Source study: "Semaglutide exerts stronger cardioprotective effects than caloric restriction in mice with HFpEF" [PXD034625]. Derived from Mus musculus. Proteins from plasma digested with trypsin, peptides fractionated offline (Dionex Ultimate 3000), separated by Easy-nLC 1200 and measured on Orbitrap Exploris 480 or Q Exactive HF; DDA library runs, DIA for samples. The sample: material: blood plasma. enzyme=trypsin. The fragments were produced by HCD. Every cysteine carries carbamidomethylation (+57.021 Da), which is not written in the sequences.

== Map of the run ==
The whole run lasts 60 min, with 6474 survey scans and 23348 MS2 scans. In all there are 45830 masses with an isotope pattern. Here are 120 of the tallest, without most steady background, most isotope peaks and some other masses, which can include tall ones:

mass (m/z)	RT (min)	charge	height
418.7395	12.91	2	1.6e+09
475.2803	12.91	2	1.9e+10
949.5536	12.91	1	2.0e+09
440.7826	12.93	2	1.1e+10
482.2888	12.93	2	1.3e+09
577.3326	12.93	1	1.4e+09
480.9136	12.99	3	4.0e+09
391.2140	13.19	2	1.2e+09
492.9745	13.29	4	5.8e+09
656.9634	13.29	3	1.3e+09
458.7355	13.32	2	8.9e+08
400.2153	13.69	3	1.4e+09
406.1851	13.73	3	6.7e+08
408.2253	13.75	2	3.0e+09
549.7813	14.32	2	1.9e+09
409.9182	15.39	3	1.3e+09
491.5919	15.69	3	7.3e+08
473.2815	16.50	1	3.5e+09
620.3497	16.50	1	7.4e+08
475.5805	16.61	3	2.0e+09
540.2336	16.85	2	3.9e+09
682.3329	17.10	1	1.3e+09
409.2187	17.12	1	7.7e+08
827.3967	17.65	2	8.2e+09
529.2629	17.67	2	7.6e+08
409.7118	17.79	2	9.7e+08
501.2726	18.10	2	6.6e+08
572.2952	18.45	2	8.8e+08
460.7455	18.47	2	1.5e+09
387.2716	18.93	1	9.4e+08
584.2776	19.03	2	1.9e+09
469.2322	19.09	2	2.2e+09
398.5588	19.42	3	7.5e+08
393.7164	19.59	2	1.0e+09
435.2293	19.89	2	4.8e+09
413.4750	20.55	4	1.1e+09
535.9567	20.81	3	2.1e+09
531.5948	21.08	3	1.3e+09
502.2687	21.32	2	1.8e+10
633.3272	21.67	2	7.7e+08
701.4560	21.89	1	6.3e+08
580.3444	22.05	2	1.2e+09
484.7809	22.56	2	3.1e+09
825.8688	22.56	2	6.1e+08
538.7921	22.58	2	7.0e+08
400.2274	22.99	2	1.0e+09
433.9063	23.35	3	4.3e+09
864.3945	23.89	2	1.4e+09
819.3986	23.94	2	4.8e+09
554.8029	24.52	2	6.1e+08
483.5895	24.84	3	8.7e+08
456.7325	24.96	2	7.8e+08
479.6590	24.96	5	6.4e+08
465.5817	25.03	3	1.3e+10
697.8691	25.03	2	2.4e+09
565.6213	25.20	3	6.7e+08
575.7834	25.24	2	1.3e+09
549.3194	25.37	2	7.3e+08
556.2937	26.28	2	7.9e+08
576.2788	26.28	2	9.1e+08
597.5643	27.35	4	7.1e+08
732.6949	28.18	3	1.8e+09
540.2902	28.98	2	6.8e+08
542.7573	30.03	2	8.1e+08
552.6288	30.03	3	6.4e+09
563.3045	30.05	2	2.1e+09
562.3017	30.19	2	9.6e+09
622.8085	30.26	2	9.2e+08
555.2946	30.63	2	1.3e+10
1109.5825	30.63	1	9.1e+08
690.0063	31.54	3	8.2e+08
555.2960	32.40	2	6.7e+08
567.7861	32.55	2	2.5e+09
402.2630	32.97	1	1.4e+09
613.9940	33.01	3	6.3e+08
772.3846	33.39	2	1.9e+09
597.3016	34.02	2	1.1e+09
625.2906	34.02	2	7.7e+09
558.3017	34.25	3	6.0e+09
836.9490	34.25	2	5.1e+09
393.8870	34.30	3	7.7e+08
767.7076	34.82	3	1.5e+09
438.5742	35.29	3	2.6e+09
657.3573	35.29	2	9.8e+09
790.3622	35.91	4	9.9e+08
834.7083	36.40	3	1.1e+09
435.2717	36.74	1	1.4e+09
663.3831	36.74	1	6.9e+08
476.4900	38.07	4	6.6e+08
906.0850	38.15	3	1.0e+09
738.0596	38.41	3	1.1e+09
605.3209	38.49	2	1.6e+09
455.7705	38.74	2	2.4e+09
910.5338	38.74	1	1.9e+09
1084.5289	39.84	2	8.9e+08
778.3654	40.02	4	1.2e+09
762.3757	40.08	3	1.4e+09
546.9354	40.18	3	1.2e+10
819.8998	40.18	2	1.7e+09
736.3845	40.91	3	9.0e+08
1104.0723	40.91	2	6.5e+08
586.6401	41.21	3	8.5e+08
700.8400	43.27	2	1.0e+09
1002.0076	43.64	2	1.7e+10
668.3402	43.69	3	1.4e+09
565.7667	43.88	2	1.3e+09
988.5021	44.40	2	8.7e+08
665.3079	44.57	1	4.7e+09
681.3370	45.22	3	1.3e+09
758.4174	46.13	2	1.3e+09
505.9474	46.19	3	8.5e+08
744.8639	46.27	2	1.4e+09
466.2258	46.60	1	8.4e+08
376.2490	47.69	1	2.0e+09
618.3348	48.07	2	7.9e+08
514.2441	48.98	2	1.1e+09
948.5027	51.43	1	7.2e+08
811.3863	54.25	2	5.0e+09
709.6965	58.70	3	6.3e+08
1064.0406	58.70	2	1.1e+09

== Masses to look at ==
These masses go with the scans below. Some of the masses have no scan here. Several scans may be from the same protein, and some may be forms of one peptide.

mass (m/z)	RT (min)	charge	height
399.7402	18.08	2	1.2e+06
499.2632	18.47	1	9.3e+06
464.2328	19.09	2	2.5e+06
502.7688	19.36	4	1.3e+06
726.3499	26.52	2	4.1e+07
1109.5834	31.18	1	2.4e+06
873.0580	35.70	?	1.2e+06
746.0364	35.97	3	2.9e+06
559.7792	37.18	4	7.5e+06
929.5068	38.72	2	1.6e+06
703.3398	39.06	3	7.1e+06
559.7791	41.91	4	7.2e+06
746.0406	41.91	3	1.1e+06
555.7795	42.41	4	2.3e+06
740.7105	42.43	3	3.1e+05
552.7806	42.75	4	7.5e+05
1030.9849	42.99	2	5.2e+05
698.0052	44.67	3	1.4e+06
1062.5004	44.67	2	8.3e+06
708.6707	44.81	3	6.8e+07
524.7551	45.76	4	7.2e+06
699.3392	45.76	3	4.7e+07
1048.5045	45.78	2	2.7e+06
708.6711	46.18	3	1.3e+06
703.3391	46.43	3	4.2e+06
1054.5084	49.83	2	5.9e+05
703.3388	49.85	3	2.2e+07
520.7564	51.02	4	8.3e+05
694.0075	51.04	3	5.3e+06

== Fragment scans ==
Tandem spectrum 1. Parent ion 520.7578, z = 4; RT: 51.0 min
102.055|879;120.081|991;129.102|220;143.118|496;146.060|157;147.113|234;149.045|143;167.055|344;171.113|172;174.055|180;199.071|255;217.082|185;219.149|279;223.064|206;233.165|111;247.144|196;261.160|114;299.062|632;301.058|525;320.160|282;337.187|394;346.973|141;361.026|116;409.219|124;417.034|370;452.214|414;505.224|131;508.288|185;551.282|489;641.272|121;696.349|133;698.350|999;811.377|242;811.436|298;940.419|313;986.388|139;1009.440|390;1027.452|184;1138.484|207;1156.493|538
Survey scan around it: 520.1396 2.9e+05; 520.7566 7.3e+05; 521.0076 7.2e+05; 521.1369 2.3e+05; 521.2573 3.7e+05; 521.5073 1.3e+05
Peak labels: 147.113 is y1; 337.187 is y2; 452.214 is y3; 551.282 is y4; 698.350 is y5; 811.436 is y6; 171.113 is b2; 409.219 is b4; 508.288 is b5; 696.349 is b7; 811.377 is b8; 940.419 is b9; 1027.452 is b10; 1156.493 is b11; 129.102 is y1-H2O; 320.160 is y2-NH3; 1009.440 is b10-H2O; 505.224 is b10-H2O 2+; 1138.484 is b11-H2O; 143.118 is a2; 199.071 is internal ES-H2O; 217.082 is internal ES; 219.149 is internal FV-CO; 233.165 is internal IF-CO; 247.144 is internal FV; 261.160 is internal IF; 102.055 is immonium E; 120.081 is immonium F
ID: AVTHVGMDESEIIFVDW(+3.99)K
Estimated confidence: probable, 90%
Source protein: Alpha-1-acid glycoprotein 1 (Orm1, Q60590) (or a close relative)

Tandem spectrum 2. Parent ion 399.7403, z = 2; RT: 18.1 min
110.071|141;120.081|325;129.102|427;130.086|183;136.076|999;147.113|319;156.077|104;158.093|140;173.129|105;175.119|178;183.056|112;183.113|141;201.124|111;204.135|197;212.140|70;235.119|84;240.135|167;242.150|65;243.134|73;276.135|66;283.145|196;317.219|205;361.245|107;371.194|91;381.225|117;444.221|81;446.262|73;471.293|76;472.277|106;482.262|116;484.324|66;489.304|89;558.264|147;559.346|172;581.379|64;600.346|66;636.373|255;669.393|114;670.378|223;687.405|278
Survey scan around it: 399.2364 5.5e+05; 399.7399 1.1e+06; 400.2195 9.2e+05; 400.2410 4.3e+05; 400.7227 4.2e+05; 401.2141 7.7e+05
Peak labels: none made
ID: none found

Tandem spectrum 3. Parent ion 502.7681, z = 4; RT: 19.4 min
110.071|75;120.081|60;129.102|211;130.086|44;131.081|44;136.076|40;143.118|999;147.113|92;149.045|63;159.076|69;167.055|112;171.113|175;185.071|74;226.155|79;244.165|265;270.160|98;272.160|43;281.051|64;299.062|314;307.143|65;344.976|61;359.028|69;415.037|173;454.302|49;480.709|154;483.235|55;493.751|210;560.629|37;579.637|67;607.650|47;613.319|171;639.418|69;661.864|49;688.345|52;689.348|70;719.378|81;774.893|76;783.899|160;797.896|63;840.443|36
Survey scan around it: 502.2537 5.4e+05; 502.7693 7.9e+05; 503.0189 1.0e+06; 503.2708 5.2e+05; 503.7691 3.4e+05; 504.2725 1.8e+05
Peak labels: 147.113 is y1; 244.165 is y2; 454.302 is y4; 639.418 is y6; 661.864 is y11 2+; 719.378 is y12 2+; 783.899 is y13 2+; 840.443 is y14 2+; 560.629 is y14 3+; 579.637 is y15 3+; 613.319 is y16 3+; 171.113 is b2; 272.160 is b3; 129.102 is y1-H2O; 130.086 is y1-NH3; 226.155 is y2-H2O; 774.893 is y13-H2O 2+; 143.118 is a2; 131.081 is internal TG-CO; 159.076 is internal TG; 110.071 is immonium H
ID: GITGIEDKEAW(+31.99)HGKPLPK
Estimated confidence: favoured, 80%
Source protein: Transketolase (Tkt, P40142), if the peptide is right

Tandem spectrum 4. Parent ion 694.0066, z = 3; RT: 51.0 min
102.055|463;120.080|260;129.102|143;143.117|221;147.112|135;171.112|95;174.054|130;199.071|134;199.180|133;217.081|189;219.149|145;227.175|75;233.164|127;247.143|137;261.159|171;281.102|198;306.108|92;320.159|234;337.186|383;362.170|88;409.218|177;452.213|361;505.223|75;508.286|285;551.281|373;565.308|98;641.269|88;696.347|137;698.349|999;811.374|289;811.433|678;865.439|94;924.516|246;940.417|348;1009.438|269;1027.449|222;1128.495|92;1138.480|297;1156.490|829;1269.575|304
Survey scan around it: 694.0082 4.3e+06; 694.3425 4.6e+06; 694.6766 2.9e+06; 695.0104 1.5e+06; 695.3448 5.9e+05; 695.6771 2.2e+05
Same neutral mass as scan 1, at another charge and at about the same time. Shared peaks include that scan's b10, b11, y1, y2, y3, y4, y5 and y6.
Peak labels: 147.112 is y1; 337.186 is y2; 452.213 is y3; 551.281 is y4; 698.349 is y5; 811.433 is y6; 924.516 is y7; 171.112 is b2; 409.218 is b4; 508.286 is b5; 565.308 is b6; 696.347 is b7; 811.374 is b8; 940.417 is b9; 1027.449 is b10; 1156.490 is b11; 1269.575 is b12; 129.102 is y1-H2O; 320.159 is y2-NH3; 1009.438 is b10-H2O; 505.223 is b10-H2O 2+; 1138.480 is b11-H2O; 143.117 is a2; 1128.495 is a11; 199.071 is internal ES-H2O; 199.180 is internal II-CO; 217.081 is internal ES; 219.149 is internal FV-CO; 227.175 is internal II; 233.164 is internal IF-CO; 247.143 is internal FV; 261.159 is internal IF; 306.108 is internal DW(+3.99); 362.170 is internal FVD; 102.055 is immonium E; 120.080 is immonium F
ID: AVTHVGMDESEIIFVDW(+3.99)K
Estimated confidence: probable, 90%
Source protein: Alpha-1-acid glycoprotein 1 (Orm1, Q60590) (or a close relative)

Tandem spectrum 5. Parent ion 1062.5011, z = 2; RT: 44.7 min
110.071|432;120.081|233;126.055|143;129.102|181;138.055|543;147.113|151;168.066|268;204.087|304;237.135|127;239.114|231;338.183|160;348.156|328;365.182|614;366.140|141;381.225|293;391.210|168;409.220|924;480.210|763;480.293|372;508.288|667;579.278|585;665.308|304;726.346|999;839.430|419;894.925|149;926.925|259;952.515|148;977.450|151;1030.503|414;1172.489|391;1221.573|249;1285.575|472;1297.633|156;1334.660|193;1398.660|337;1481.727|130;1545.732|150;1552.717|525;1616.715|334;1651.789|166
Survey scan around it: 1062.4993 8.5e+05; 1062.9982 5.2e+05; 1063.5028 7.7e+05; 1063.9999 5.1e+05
Compared with scan 1, the neutral mass is about 43.99 Da heavier. Shared peaks include scan 1's b4, b5 and y1.
Peak labels: 147.113 is y1; 365.182 is y2; 480.210 is y3; 579.278 is y4; 726.346 is y5; 839.430 is y6; 952.515 is y7; 1297.633 is y10; 1616.715 is y13; 926.925 is y15 2+; 977.450 is y16 2+; 409.220 is b4; 508.288 is b5; 1172.489 is b11; 1285.575 is b12; 1398.660 is b13; 1545.732 is b14; 129.102 is y1-H2O; 348.156 is y2-NH3; 1552.717 is y13-CH4SO; 1651.789 is y14-CH4SO; 894.925 is y15-CH4SO 2+; 391.210 is b4-H2O; 1221.573 is b12-CH4SO; 1334.660 is b13-CH4SO; 1481.727 is b14-CH4SO; 381.225 is a4; 480.293 is a5; 1030.503 is parent-CH4SO 2+; 237.135 is internal HV; 239.114 is internal TH; 338.183 is internal VTH; 110.071 is immonium H; 120.081 is immonium F
ID: AVTHVGM(+15.99)DESEIIFVDW(+31.99)K
Estimated confidence: probable, 90%
Source protein: Alpha-1-acid glycoprotein 1 (Orm1, Q60590) (or a close relative)

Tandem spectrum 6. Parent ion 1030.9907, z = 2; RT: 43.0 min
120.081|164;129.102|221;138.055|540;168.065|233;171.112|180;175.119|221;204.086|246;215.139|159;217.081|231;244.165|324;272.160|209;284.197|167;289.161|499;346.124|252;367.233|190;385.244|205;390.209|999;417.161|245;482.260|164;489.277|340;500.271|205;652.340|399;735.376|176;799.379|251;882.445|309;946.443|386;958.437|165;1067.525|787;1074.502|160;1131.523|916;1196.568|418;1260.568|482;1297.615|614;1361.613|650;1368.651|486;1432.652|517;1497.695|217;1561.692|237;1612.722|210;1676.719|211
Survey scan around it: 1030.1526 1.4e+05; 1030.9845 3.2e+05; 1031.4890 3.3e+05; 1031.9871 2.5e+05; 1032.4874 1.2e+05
Peak labels: 175.119 is y1; 289.161 is y3; 390.209 is y4; 489.277 is y5; 652.340 is y6; 799.379 is y7; 946.443 is y8; 1074.502 is y9; 1131.523 is y10; 1260.568 is y11; 1361.613 is y12; 1432.652 is y13; 1561.692 is y14; 1676.719 is y15; 171.112 is b2; 284.197 is b3; 385.244 is b4; 500.271 is b5; 735.376 is y7-CH4SO; 882.445 is y8-CH4SO; 1067.525 is y10-CH4SO; 1196.568 is y11-CH4SO; 1297.615 is y12-CH4SO; 1368.651 is y13-CH4SO; 1497.695 is y14-CH4SO; 1612.722 is y15-CH4SO; 367.233 is b4-H2O; 482.260 is b5-H2O; 215.139 is internal IT; 217.081 is internal TD; 272.160 is internal GIT; 346.124 is internal TDE; 417.161 is internal TDEA; 120.081 is immonium F
ID: LGITDEATEGQFM(+15.99)YVTGGR
Estimated confidence: probable, 90%
Source protein: Mannose-binding protein A (Mbl1, P39039)

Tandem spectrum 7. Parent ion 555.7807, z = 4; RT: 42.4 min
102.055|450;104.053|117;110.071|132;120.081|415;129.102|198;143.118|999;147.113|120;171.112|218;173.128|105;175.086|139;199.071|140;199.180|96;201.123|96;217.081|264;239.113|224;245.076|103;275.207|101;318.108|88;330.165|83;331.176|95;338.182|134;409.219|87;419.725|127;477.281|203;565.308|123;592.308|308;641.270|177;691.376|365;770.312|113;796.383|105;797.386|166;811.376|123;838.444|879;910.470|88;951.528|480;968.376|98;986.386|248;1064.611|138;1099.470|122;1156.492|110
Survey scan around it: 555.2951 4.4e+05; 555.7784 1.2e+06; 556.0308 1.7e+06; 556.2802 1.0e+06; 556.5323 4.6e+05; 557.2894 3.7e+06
Relative to scan 1, this peptide measures about 140.09 Da heavier. Recurring here: scan 1's b2, b4, b8, b11 and y1. Moved by the same mass: that scan's y2 to 477.281 (y3 here), y3 to 592.308 (y4 here), y4 to 691.376 (y5 here), y5 to 838.444 (y6 here), y6 to 951.528 (y7 here).
Peak labels: 147.113 is y1; 275.207 is y2; 477.281 is y3; 592.308 is y4; 691.376 is y5; 838.444 is y6; 419.725 is y6 2+; 951.528 is y7; 1064.611 is y8; 171.112 is b2; 409.219 is b4; 565.308 is b6; 811.376 is b8; 1156.492 is b11; 129.102 is y1-H2O; 143.118 is a2; 173.128 is internal VT-CO; 199.071 is internal ES-H2O; 201.123 is internal VT; 217.081 is internal ES; 239.113 is internal TH; 245.076 is internal DE; 318.108 is internal DW(+15.99); 330.165 is internal SEI; 331.176 is internal W(+15.99)K; 338.182 is internal VTH; 102.055 is immonium E; 104.053 is immonium M; 110.071 is immonium H; 120.081 is immonium F
ID: AVTHVGMDESEIIFVDW(+15.99)KK
Estimated confidence: probable, 90%
Source protein: Alpha-1-acid glycoprotein 1 (Orm1, Q60590) (or a close relative)

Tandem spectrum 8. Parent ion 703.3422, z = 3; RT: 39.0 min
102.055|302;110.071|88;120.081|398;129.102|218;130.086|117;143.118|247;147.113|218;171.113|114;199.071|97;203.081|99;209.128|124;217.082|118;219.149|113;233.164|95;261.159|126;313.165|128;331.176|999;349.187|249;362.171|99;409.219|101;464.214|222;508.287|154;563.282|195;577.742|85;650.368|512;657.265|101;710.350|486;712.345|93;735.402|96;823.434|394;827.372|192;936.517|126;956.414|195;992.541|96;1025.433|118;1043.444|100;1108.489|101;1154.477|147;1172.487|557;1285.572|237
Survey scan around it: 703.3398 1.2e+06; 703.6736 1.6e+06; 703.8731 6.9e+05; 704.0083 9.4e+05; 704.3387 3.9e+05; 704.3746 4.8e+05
Compared with scan 5, this peptide measures about 15.98 Da lighter. The peaks in common include that scan's b4, b5, b11, b12 and y1. Shifted by that mass: scan 5's y4 to 563.282, y5 to 710.350, y6 to 823.434, y7 to 936.517.
Peak labels: 147.113 is y1; 349.187 is y2; 464.214 is y3; 563.282 is y4; 710.350 is y5; 823.434 is y6; 936.517 is y7; 171.113 is b2; 409.219 is b4; 508.287 is b5; 712.345 is b7; 827.372 is b8; 956.414 is b9; 1043.444 is b10; 1172.487 is b11; 1285.572 is b12; 129.102 is y1-H2O; 130.086 is y1-NH3; 331.176 is y2-H2O; 1025.433 is b10-H2O; 1108.489 is b11-CH4SO; 1154.477 is b11-H2O; 577.742 is b11-H2O 2+; 143.118 is a2; 199.071 is internal ES-H2O; 217.082 is internal ES; 233.164 is internal IF-CO; 261.159 is internal IF; 362.171 is internal FVD; 102.055 is immonium E; 110.071 is immonium H; 120.081 is immonium F
ID: AVTHVGM(+15.99)DESEIIFVDW(+15.99)K
Estimated confidence: probable, 90%
Source protein: Alpha-1-acid glycoprotein 1 (Orm1, Q60590) (or a close relative)

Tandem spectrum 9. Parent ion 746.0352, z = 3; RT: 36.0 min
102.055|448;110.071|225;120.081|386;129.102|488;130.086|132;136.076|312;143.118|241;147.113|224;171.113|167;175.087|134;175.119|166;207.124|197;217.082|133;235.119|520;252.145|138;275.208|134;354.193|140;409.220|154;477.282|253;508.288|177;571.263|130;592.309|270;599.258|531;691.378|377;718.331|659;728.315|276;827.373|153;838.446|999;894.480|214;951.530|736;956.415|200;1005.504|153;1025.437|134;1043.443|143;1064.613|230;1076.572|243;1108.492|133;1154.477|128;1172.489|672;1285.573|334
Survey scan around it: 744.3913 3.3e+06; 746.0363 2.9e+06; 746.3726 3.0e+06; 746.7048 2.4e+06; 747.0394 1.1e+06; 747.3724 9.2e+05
Compared with scan 7, the neutral mass is about 15.99 Da heavier. The peaks in common include that scan's y1, y2, y3, y4, y5, y6, y7 and y8. Moved by the same mass: that scan's b8 to 827.373, b11 to 1172.489.
Peak labels: 147.113 is y1; 275.208 is y2; 477.282 is y3; 592.309 is y4; 691.378 is y5; 838.446 is y6; 951.530 is y7; 1064.613 is y8; 171.113 is b2; 409.220 is b4; 508.288 is b5; 827.373 is b8; 956.415 is b9; 1043.443 is b10; 1172.489 is b11; 1285.573 is b12; 129.102 is y1-H2O; 130.086 is y1-NH3; 1025.437 is b10-H2O; 1108.492 is b11-CH4SO; 1154.477 is b11-H2O; 143.118 is a2; 217.082 is internal ES; 102.055 is immonium E; 110.071 is immonium H; 120.081 is immonium F
ID: AVTHVGM(+15.99)DESEIIFVDW(+15.99)KK
Estimated confidence: favoured, 75%
Source protein: Alpha-1-acid glycoprotein 1 (Orm1, Q60590) (or a close relative), if the peptide is right

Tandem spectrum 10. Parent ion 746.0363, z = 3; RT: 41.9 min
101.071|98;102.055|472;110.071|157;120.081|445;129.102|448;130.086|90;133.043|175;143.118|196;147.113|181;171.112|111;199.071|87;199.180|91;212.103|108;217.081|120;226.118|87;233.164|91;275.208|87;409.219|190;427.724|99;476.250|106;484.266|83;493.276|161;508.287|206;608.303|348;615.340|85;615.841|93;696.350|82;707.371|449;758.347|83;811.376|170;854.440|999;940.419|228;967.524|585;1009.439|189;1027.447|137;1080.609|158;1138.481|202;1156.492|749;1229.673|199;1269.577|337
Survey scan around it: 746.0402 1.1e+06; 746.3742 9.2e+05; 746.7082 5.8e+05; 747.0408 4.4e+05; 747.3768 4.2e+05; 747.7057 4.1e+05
Compared with scan 7, this peptide measures about 15.99 Da heavier. The peaks in common include scan 7's b2, b4, b8, b11, y1 and y2. Shifted by that mass, divided by the ion's charge: scan 7's y3 to 493.276, y4 to 608.303, y5 to 707.371, y6 to 854.440, y6 2+ to 427.724.
Peak labels: 147.113 is y1; 275.208 is y2; 493.276 is y3; 608.303 is y4; 707.371 is y5; 854.440 is y6; 427.724 is y6 2+; 967.524 is y7; 484.266 is y7 2+; 1080.609 is y8; 171.112 is b2; 409.219 is b4; 508.287 is b5; 696.350 is b7; 811.376 is b8; 940.419 is b9; 1027.447 is b10; 1156.492 is b11; 1269.577 is b12; 129.102 is y1-H2O; 130.086 is y1-NH3; 476.250 is y3-NH3; 1009.439 is b10-H2O; 1138.481 is b11-H2O; 143.118 is a2; 199.071 is internal ES-H2O; 217.081 is internal ES; 102.055 is immonium E; 110.071 is immonium H; 120.081 is immonium F
ID: AVTHVGMDESEIIFVDW(+31.99)KK
Estimated confidence: favoured, 75%
Source protein: Alpha-1-acid glycoprotein 1 (Orm1, Q60590) (or a close relative), if the peptide is right

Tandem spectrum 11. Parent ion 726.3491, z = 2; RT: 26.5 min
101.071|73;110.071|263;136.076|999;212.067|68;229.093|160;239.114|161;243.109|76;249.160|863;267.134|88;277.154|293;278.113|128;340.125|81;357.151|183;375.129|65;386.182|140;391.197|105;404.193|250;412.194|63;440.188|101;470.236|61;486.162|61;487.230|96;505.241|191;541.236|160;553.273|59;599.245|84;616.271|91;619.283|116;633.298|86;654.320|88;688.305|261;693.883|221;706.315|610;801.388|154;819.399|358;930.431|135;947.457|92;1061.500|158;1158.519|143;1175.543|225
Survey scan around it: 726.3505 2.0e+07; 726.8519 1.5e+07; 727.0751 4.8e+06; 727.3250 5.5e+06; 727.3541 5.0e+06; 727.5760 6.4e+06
Peak labels: 267.134 is y2; 404.193 is y3; 619.283 is y5; 706.315 is y6; 819.399 is y7; 1061.500 is y9; 1175.543 is y10; 277.154 is b2; 391.197 is b3; 505.241 is b4; 633.298 is b5; 947.457 is b8; 386.182 is y3-H2O; 688.305 is y6-H2O; 801.388 is y7-H2O; 1158.519 is y10-NH3; 487.230 is b4-H2O; 616.271 is b5-NH3; 930.431 is b8-NH3; 249.160 is a2; 229.093 is internal NN; 239.114 is internal TH; 243.109 is internal NQ; 278.113 is internal YN; 357.151 is internal NNQ; 440.188 is internal SNTH; 470.236 is internal NNQI; 101.071 is immonium Q; 110.071 is immonium H; 136.076 is immonium Y
ID: LYNNQISNTHTF
Estimated confidence: secure, 99%
Source protein: Carboxypeptidase N subunit 2 (Cpn2, Q9DBB9)

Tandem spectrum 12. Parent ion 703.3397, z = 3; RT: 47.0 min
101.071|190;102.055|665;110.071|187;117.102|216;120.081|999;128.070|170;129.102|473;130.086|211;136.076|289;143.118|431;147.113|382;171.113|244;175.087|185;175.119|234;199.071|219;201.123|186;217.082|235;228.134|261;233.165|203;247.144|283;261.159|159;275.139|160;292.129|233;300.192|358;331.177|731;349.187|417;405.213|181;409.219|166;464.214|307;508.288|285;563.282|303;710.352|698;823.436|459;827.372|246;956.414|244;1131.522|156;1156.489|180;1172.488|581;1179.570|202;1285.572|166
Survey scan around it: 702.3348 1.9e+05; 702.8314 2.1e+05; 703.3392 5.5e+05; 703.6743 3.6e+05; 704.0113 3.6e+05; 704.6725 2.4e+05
The same precursor as scan 8, but 8 min later. Recurring here: scan 8's b11, b12, y1, y2, y3, y4, y5 and y6.
Peak labels: 147.113 is y1; 349.187 is y2; 464.214 is y3; 563.282 is y4; 710.352 is y5; 823.436 is y6; 171.113 is b2; 409.219 is b4; 508.288 is b5; 827.372 is b8; 956.414 is b9; 1172.488 is b11; 1285.572 is b12; 129.102 is y1-H2O; 130.086 is y1-NH3; 331.177 is y2-H2O; 143.118 is a2; 199.071 is internal ES-H2O; 201.123 is internal VT; 217.082 is internal ES; 233.165 is internal IF-CO; 247.144 is internal FV; 261.159 is internal IF; 102.055 is immonium E; 110.071 is immonium H; 120.081 is immonium F
ID: AVTHVGM(+15.99)DESEIIFVDW(+15.99)K
Estimated confidence: probable, 90%
Source protein: Alpha-1-acid glycoprotein 1 (Orm1, Q60590) (or a close relative)

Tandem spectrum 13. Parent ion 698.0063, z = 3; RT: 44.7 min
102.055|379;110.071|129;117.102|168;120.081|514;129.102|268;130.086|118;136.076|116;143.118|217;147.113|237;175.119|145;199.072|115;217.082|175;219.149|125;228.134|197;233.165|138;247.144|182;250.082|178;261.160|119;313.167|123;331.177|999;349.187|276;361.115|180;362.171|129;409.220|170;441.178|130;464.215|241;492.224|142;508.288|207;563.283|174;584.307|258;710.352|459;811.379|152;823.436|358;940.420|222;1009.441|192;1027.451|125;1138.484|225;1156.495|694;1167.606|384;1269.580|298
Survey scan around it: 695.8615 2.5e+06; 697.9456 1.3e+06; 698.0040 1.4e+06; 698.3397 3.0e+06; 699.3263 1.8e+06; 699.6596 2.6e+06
Against scan 12, this peptide measures about 16.00 Da lighter. Shared peaks include scan 12's b4, b5, y1, y2, y3, y4, y5 and y6. Moved by the same mass: scan 12's b8 to 811.379, b9 to 940.420, b11 to 1156.495, b12 to 1269.580.
Peak labels: 147.113 is y1; 349.187 is y2; 464.215 is y3; 563.283 is y4; 710.352 is y5; 823.436 is y6; 409.220 is b4; 508.288 is b5; 811.379 is b8; 940.420 is b9; 1027.451 is b10; 1156.495 is b11; 1269.580 is b12; 129.102 is y1-H2O; 130.086 is y1-NH3; 331.177 is y2-H2O; 1009.441 is b10-H2O; 1138.484 is b11-H2O; 143.118 is a2; 199.072 is internal ES-H2O; 217.082 is internal ES; 219.149 is internal FV-CO; 233.165 is internal IF-CO; 247.144 is internal FV; 261.160 is internal IF; 362.171 is internal FVD; 102.055 is immonium E; 110.071 is immonium H; 120.081 is immonium F
ID: AVTHVGMDESEIIFVDW(+15.99)K
Estimated confidence: probable, 90%
Source protein: Alpha-1-acid glycoprotein 1 (Orm1, Q60590) (or a close relative)

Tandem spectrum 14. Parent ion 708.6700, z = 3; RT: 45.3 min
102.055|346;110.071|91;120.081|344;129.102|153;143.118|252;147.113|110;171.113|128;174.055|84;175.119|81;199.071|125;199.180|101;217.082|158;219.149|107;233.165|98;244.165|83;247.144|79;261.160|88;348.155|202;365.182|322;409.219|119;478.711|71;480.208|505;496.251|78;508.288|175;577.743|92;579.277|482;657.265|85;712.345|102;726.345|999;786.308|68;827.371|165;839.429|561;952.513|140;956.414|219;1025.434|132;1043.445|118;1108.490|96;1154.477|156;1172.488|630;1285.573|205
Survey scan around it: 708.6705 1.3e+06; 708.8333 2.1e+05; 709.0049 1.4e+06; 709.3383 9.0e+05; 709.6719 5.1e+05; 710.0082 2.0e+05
Same neutral mass as scan 5, at another charge. Recurring here: scan 5's b12, y1, y2, y3, y4, y5, y6 and y7.
Peak labels: 147.113 is y1; 365.182 is y2; 480.208 is y3; 579.277 is y4; 726.345 is y5; 839.429 is y6; 952.513 is y7; 171.113 is b2; 409.219 is b4; 508.288 is b5; 712.345 is b7; 827.371 is b8; 956.414 is b9; 478.711 is b9 2+; 1043.445 is b10; 1172.488 is b11; 1285.573 is b12; 129.102 is y1-H2O; 348.155 is y2-NH3; 1025.434 is b10-H2O; 1108.490 is b11-CH4SO; 1154.477 is b11-H2O; 577.743 is b11-H2O 2+; 143.118 is a2; 244.165 is a3; 199.071 is internal ES-H2O; 217.082 is internal ES; 219.149 is internal FV-CO; 233.165 is internal IF-CO; 247.144 is internal FV; 261.160 is internal IF; 102.055 is immonium E; 110.071 is immonium H; 120.081 is immonium F
ID: AVTHVGM(+15.99)DESEIIFVDW(+31.99)K
Estimated confidence: probable, 90%
Source protein: Alpha-1-acid glycoprotein 1 (Orm1, Q60590) (or a close relative)

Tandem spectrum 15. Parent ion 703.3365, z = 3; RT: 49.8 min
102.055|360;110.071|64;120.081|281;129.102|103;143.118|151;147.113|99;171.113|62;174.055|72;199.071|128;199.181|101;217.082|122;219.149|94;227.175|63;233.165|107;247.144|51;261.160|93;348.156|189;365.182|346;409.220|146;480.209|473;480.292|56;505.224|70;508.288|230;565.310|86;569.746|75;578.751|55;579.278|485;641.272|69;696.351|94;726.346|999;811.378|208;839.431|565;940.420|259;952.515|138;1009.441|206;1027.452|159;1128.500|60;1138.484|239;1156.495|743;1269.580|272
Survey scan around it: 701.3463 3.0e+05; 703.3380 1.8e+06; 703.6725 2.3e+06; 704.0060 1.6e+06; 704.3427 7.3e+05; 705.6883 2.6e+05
Compared with scan 5, this peptide measures about 16.00 Da lighter. The peaks in common include scan 5's b5, y1, y2, y3, y4, y5, y6 and y7. Shifted by that mass: scan 5's b11 to 1156.495, b12 to 1269.580.
Peak labels: 147.113 is y1; 365.182 is y2; 480.209 is y3; 579.278 is y4; 726.346 is y5; 839.431 is y6; 952.515 is y7; 171.113 is b2; 409.220 is b4; 508.288 is b5; 565.310 is b6; 696.351 is b7; 811.378 is b8; 940.420 is b9; 1027.452 is b10; 1156.495 is b11; 578.751 is b11 2+; 1269.580 is b12; 129.102 is y1-H2O; 348.156 is y2-NH3; 1009.441 is b10-H2O; 505.224 is b10-H2O 2+; 1138.484 is b11-H2O; 569.746 is b11-H2O 2+; 143.118 is a2; 480.292 is a5; 1128.500 is a11; 199.071 is internal ES-H2O; 199.181 is internal II-CO; 217.082 is internal ES; 219.149 is internal FV-CO; 227.175 is internal II; 233.165 is internal IF-CO; 247.144 is internal FV; 261.160 is internal IF; 102.055 is immonium E; 110.071 is immonium H; 120.081 is immonium F
ID: AVTHVGMDESEIIFVDW(+31.99)K
Estimated confidence: probable, 90%
Source protein: Alpha-1-acid glycoprotein 1 (Orm1, Q60590) (or a close relative)

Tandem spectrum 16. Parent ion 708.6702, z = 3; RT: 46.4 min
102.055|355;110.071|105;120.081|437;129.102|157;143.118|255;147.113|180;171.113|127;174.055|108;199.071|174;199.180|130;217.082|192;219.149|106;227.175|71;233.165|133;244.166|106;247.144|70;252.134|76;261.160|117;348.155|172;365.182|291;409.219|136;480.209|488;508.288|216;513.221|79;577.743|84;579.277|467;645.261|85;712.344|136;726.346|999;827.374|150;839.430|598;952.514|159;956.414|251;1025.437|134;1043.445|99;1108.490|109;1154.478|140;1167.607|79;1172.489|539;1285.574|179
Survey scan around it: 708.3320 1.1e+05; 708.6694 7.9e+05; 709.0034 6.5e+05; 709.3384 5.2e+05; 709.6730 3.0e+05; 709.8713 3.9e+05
The same precursor as scan 14. The peaks in common include scan 14's b12, y1, y2, y3, y4, y5, y6 and y7.
Peak labels: 147.113 is y1; 365.182 is y2; 480.209 is y3; 579.277 is y4; 726.346 is y5; 839.430 is y6; 952.514 is y7; 171.113 is b2; 409.219 is b4; 508.288 is b5; 712.344 is b7; 827.374 is b8; 956.414 is b9; 1043.445 is b10; 1172.489 is b11; 1285.574 is b12; 129.102 is y1-H2O; 348.155 is y2-NH3; 1025.437 is b10-H2O; 513.221 is b10-H2O 2+; 1108.490 is b11-CH4SO; 1154.478 is b11-H2O; 577.743 is b11-H2O 2+; 143.118 is a2; 244.166 is a3; 199.071 is internal ES-H2O; 199.180 is internal II-CO; 217.082 is internal ES; 219.149 is internal FV-CO; 227.175 is internal II; 233.165 is internal IF-CO; 247.144 is internal FV; 261.160 is internal IF; 102.055 is immonium E; 110.071 is immonium H; 120.081 is immonium F
ID: AVTHVGM(+15.99)DESEIIFVDW(+31.99)K
Estimated confidence: probable, 90%
Source protein: Alpha-1-acid glycoprotein 1 (Orm1, Q60590) (or a close relative)

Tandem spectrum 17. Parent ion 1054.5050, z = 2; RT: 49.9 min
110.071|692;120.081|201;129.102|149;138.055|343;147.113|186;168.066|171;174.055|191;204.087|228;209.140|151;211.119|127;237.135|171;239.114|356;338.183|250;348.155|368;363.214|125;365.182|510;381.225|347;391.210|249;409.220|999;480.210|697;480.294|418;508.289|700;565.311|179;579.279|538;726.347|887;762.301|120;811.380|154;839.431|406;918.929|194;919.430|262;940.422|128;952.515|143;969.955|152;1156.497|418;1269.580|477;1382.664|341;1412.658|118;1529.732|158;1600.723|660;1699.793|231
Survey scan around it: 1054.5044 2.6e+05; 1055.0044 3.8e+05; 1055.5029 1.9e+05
Same neutral mass as scan 15, in a different charge state and at about the same time. Recurring here: that scan's b12, y1, y2, y3, y4, y5, y6 and y7.
Peak labels: 147.113 is y1; 365.182 is y2; 480.210 is y3; 579.279 is y4; 726.347 is y5; 839.431 is y6; 952.515 is y7; 1412.658 is y11; 1600.723 is y13; 1699.793 is y14; 918.929 is y15 2+; 409.220 is b4; 508.289 is b5; 565.311 is b6; 811.380 is b8; 940.422 is b9; 1156.497 is b11; 1269.580 is b12; 1382.664 is b13; 1529.732 is b14; 129.102 is y1-H2O; 348.155 is y2-NH3; 391.210 is b4-H2O; 381.225 is a4; 480.294 is a5; 209.140 is internal HV-CO; 211.119 is internal TH-CO; 237.135 is internal HV; 239.114 is internal TH; 338.183 is internal VTH; 110.071 is immonium H; 120.081 is immonium F; 919.430 is y15 2+ iso1
ID: AVTHVGMDESEIIFVDW(+31.99)K
Estimated confidence: probable, 90%
Source protein: Alpha-1-acid glycoprotein 1 (Orm1, Q60590) (or a close relative)

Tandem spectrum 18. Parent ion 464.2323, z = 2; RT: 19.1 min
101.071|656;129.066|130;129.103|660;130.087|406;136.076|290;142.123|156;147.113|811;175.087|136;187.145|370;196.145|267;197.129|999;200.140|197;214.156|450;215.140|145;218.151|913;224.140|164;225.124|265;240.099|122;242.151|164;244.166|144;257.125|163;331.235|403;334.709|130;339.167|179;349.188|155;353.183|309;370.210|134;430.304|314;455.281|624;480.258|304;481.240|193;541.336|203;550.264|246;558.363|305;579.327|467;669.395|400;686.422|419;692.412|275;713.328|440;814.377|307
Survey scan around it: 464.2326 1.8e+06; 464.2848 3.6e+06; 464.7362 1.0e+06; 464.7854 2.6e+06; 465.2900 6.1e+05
Peak labels: 147.113 is y1; 349.188 is y2; 550.264 is y4; 713.328 is y5; 814.377 is y6; 215.140 is b2; 129.103 is y1-H2O; 130.087 is y1-NH3; 197.129 is b2-H2O; 187.145 is a2; 136.076 is immonium Y
ID: LTYSNW(+15.99)K
Estimated confidence: probable, 90%
Source protein: Mannose-binding protein A (Mbl1, P39039)

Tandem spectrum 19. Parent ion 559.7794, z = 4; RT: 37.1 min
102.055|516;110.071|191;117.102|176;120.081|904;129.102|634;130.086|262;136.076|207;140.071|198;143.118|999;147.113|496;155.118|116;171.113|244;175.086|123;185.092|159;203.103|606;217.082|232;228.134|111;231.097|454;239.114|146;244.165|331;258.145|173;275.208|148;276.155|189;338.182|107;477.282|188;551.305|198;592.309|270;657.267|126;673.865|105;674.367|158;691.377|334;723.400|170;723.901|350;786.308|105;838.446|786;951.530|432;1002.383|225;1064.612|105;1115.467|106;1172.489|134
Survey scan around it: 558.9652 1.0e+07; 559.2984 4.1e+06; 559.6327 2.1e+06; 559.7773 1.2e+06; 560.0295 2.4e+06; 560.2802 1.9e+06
Compared with scan 7, this peptide measures about 15.99 Da heavier. The peaks in common include scan 7's y1, y2, y3, y4, y5, y6, y7 and y8. Moved by the same mass: that scan's b11 to 1172.489.
Peak labels: 147.113 is y1; 275.208 is y2; 477.282 is y3; 592.309 is y4; 691.377 is y5; 838.446 is y6; 951.530 is y7; 1064.612 is y8; 171.113 is b2; 1172.489 is b11; 129.102 is y1-H2O; 130.086 is y1-NH3; 143.118 is a2; 244.165 is a3; 217.082 is internal ES; 239.114 is internal TH; 338.182 is internal VTH; 102.055 is immonium E; 110.071 is immonium H; 120.081 is immonium F
ID: AVTHVGM(+15.99)DESEIIFVDW(+15.99)KK
Estimated confidence: favoured, 80%
Alternatives: AVTH(+15.99)VGMDESEIIFVDW(+15.99)KK [outside chance, 10%]
Same sequence; the site is what is uncertain.
Source protein: Alpha-1-acid glycoprotein 1 (Orm1, Q60590) (or a close relative)

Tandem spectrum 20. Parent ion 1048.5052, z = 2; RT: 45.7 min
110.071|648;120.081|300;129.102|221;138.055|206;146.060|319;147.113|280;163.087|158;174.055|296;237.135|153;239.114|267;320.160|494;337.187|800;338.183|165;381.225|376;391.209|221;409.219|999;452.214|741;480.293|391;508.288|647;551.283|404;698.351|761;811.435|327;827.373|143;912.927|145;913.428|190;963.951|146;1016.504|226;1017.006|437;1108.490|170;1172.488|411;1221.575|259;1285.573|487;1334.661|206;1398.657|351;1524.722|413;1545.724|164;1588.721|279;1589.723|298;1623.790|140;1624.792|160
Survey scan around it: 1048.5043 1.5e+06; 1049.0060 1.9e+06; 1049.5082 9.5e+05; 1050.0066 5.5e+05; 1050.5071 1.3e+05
Against scan 13, this peptide measures about 4.00 Da heavier. Recurring here: that scan's b4, b5 and y1.
Peak labels: 147.113 is y1; 337.187 is y2; 452.214 is y3; 551.283 is y4; 698.351 is y5; 811.435 is y6; 1588.721 is y13; 912.927 is y15 2+; 409.219 is b4; 508.288 is b5; 827.373 is b8; 1172.488 is b11; 1285.573 is b12; 1398.657 is b13; 1545.724 is b14; 129.102 is y1-H2O; 320.160 is y2-NH3; 1524.722 is y13-CH4SO; 1623.790 is y14-CH4SO; 391.209 is b4-H2O; 1108.490 is b11-CH4SO; 1221.575 is b12-CH4SO; 1334.661 is b13-CH4SO; 381.225 is a4; 480.293 is a5; 1016.504 is parent-CH4SO 2+; 237.135 is internal HV; 239.114 is internal TH; 338.183 is internal VTH; 110.071 is immonium H; 120.081 is immonium F; 913.428 is y15 2+ iso1; 1017.006 is parent-CH4SO 2+ iso1; 1589.723 is y13 iso1; 1624.792 is y14-CH4SO iso1
ID: AVTHVGM(+15.99)DESEIIFVDW(+3.99)K
Estimated confidence: probable, 90%
Source protein: Alpha-1-acid glycoprotein 1 (Orm1, Q60590) (or a close relative)

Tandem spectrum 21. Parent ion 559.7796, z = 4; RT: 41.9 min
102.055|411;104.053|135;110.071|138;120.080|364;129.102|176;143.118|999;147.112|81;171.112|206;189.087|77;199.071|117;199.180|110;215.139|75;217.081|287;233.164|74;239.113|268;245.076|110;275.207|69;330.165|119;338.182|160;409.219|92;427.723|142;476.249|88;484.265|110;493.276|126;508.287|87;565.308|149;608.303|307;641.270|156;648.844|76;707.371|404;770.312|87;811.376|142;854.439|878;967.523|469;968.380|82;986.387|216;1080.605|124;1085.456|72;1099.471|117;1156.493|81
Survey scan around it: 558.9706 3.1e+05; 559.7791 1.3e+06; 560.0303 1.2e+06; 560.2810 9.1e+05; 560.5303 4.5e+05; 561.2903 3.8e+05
Relative to scan 17, this peptide measures about 128.09 Da heavier. Shared peaks include scan 17's b4, b5, b6, b8, b11 and y1. Moved by the same mass: scan 17's y2 to 493.276 (y3 here), y3 to 608.303 (y4 here), y4 to 707.371 (y5 here), y5 to 854.439 (y6 here), y6 to 967.523 (y7 here).
Peak labels: 147.112 is y1; 275.207 is y2; 493.276 is y3; 608.303 is y4; 707.371 is y5; 854.439 is y6; 427.723 is y6 2+; 967.523 is y7; 484.265 is y7 2+; 1080.605 is y8; 648.844 is y10 2+; 171.112 is b2; 409.219 is b4; 508.287 is b5; 565.308 is b6; 811.376 is b8; 1156.493 is b11; 129.102 is y1-H2O; 476.249 is y3-NH3; 143.118 is a2; 189.087 is internal ES-CO; 199.071 is internal ES-H2O; 217.081 is internal ES; 239.113 is internal TH; 245.076 is internal DE; 330.165 is internal SEI; 338.182 is internal VTH; 102.055 is immonium E; 104.053 is immonium M; 110.071 is immonium H; 120.080 is immonium F
ID: AVTHVGMDESEIIFVDW(+31.99)KK
Estimated confidence: probable, 90%
Source protein: Alpha-1-acid glycoprotein 1 (Orm1, Q60590) (or a close relative)

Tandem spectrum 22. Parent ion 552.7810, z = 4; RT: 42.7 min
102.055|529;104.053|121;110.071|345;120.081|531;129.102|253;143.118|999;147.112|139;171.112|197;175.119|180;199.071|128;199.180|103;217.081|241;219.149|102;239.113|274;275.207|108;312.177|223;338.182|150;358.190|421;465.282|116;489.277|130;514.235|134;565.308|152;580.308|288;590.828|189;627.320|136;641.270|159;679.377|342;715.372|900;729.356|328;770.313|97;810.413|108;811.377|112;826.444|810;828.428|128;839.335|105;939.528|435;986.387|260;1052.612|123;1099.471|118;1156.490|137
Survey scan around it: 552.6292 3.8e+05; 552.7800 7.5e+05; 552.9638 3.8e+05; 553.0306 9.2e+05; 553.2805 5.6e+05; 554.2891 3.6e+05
Against scan 1, this peptide measures about 128.09 Da heavier. The peaks in common include scan 1's b2, b8, b11 and y1. Shifted by that mass: that scan's y2 to 465.282 (y3 here), y3 to 580.308 (y4 here), y4 to 679.377 (y5 here), y5 to 826.444 (y6 here), y6 to 939.528 (y7 here).
Peak labels: 147.112 is y1; 275.207 is y2; 465.282 is y3; 580.308 is y4; 679.377 is y5; 826.444 is y6; 939.528 is y7; 1052.612 is y8; 171.112 is b2; 565.308 is b6; 811.377 is b8; 1156.490 is b11; 129.102 is y1-H2O; 143.118 is a2; 199.071 is internal ES-H2O; 217.081 is internal ES; 239.113 is internal TH; 338.182 is internal VTH; 102.055 is immonium E; 104.053 is immonium M; 110.071 is immonium H; 120.081 is immonium F
ID: AVTHVGMDESEIIFVDW(+3.99)KK
Estimated confidence: probable, 90%
Source protein: Alpha-1-acid glycoprotein 1 (Orm1, Q60590) (or a close relative)

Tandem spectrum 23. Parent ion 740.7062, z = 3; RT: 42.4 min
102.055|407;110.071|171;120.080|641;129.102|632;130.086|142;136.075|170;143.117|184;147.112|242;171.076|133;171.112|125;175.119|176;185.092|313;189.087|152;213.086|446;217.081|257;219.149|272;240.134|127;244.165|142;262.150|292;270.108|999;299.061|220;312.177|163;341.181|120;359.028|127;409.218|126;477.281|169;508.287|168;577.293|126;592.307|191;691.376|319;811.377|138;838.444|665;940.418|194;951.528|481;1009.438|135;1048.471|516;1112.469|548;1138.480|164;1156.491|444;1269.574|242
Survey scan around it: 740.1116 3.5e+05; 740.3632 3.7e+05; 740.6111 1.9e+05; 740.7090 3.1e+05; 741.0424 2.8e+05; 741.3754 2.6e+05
Peak labels: 147.112 is y1; 477.281 is y3; 592.307 is y4; 691.376 is y5; 838.444 is y6; 951.528 is y7; 171.112 is b2; 409.218 is b4; 508.287 is b5; 811.377 is b8; 940.418 is b9; 1156.491 is b11; 1269.574 is b12; 129.102 is y1-H2O; 130.086 is y1-NH3; 1009.438 is b10-H2O; 1138.480 is b11-H2O; 143.117 is a2; 244.165 is a3; 189.087 is internal ES-CO; 217.081 is internal ES; 102.055 is immonium E; 110.071 is immonium H; 120.080 is immonium F
ID: AVTHVGMDESEIIFVDW(+15.99)KK
Estimated confidence: uncertain, 45%
Source protein: Alpha-1-acid glycoprotein 1 (Orm1, Q60590) (or a close relative), if the peptide is right

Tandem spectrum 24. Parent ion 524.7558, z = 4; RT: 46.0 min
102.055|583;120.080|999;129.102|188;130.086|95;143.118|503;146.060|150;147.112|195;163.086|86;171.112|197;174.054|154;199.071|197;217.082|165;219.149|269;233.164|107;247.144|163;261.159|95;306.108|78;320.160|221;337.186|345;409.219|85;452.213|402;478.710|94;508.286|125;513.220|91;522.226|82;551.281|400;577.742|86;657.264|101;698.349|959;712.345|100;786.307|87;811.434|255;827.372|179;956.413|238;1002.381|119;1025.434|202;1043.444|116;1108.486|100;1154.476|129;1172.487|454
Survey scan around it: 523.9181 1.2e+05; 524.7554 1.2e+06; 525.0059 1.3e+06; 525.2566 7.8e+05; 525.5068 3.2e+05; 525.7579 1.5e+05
Same neutral mass as scan 20, in a different charge state and at about the same time. The peaks in common include that scan's b8, b11, y1, y2, y3, y4, y5 and y6.
Peak labels: 147.112 is y1; 337.186 is y2; 452.213 is y3; 551.281 is y4; 698.349 is y5; 811.434 is y6; 171.112 is b2; 409.219 is b4; 508.286 is b5; 712.345 is b7; 827.372 is b8; 956.413 is b9; 478.710 is b9 2+; 1043.444 is b10; 522.226 is b10 2+; 1172.487 is b11; 129.102 is y1-H2O; 130.086 is y1-NH3; 320.160 is y2-NH3; 1025.434 is b10-H2O; 513.220 is b10-H2O 2+; 1108.486 is b11-CH4SO; 1154.476 is b11-H2O; 577.742 is b11-H2O 2+; 143.118 is a2; 199.071 is internal ES-H2O; 217.082 is internal ES; 219.149 is internal FV-CO; 233.164 is internal IF-CO; 247.144 is internal FV; 261.159 is internal IF; 306.108 is internal DW(+3.99); 102.055 is immonium E; 120.080 is immonium F
ID: AVTHVGM(+15.99)DESEIIFVDW(+3.99)K
Estimated confidence: probable, 90%
Source protein: Alpha-1-acid glycoprotein 1 (Orm1, Q60590) (or a close relative)

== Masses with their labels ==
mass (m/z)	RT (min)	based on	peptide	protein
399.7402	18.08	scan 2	not assigned	-
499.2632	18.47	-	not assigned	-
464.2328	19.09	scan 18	LTYSNW(+15.99)K	Mbl1
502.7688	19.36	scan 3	GITGIEDKEAW(+31.99)HGKPLPK (uncertain)	Tkt, if the peptide is right
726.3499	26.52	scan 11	LYNNQISNTHTF	Cpn2
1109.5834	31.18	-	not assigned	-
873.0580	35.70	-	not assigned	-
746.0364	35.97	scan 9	AVTHVGM(+15.99)DESEIIFVDW(+15.99)KK (uncertain)	Orm1 (or a close relative), if the peptide is right
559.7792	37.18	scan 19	AVTHVGM(+15.99)DESEIIFVDW(+15.99)KK (site uncertain)	Orm1 (or a close relative)
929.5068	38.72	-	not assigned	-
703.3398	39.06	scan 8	AVTHVGM(+15.99)DESEIIFVDW(+15.99)K	Orm1 (or a close relative)
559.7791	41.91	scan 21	AVTHVGMDESEIIFVDW(+31.99)KK	Orm1 (or a close relative)
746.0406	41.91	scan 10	AVTHVGMDESEIIFVDW(+31.99)KK (uncertain)	Orm1 (or a close relative), if the peptide is right
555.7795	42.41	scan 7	AVTHVGMDESEIIFVDW(+15.99)KK	Orm1 (or a close relative)
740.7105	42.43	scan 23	AVTHVGMDESEIIFVDW(+15.99)KK (only a guess)	Orm1 (or a close relative), if the peptide is right
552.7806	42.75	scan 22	AVTHVGMDESEIIFVDW(+3.99)KK	Orm1 (or a close relative)
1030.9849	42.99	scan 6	LGITDEATEGQFM(+15.99)YVTGGR	Mbl1
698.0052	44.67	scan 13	AVTHVGMDESEIIFVDW(+15.99)K	Orm1 (or a close relative)
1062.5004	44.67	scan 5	AVTHVGM(+15.99)DESEIIFVDW(+31.99)K	Orm1 (or a close relative)
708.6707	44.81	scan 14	AVTHVGM(+15.99)DESEIIFVDW(+31.99)K	Orm1 (or a close relative)
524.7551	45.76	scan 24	AVTHVGM(+15.99)DESEIIFVDW(+3.99)K	Orm1 (or a close relative)
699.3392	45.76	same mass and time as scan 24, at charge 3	AVTHVGM(+15.99)DESEIIFVDW(+3.99)K	Orm1 (or a close relative)
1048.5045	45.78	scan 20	AVTHVGM(+15.99)DESEIIFVDW(+3.99)K	Orm1 (or a close relative)
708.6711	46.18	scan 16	AVTHVGM(+15.99)DESEIIFVDW(+31.99)K	Orm1 (or a close relative)
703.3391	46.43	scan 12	AVTHVGM(+15.99)DESEIIFVDW(+15.99)K	Orm1 (or a close relative)
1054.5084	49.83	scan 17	AVTHVGMDESEIIFVDW(+31.99)K	Orm1 (or a close relative)
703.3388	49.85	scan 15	AVTHVGMDESEIIFVDW(+31.99)K	Orm1 (or a close relative)
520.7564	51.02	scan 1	AVTHVGMDESEIIFVDW(+3.99)K	Orm1 (or a close relative)
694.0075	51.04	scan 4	AVTHVGMDESEIIFVDW(+3.99)K	Orm1 (or a close relative)

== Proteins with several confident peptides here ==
- Scans 1, 4, 5, 7, 8, 12, 13, 14, 15, 16, 17, 19, 20, 21, 22 and 24: 2 peptides of Alpha-1-acid glycoprotein 1 (Orm1, Q60590). These scans cover residues 163-181 of its 207 residues. Each could also come from a close relative. Scans 9, 10 and 23 may belong here too.
- Scans 6 and 18: 2 peptides of Mannose-binding protein A (Mbl1, P39039). These scans cover residues 175-200 of its 239 residues.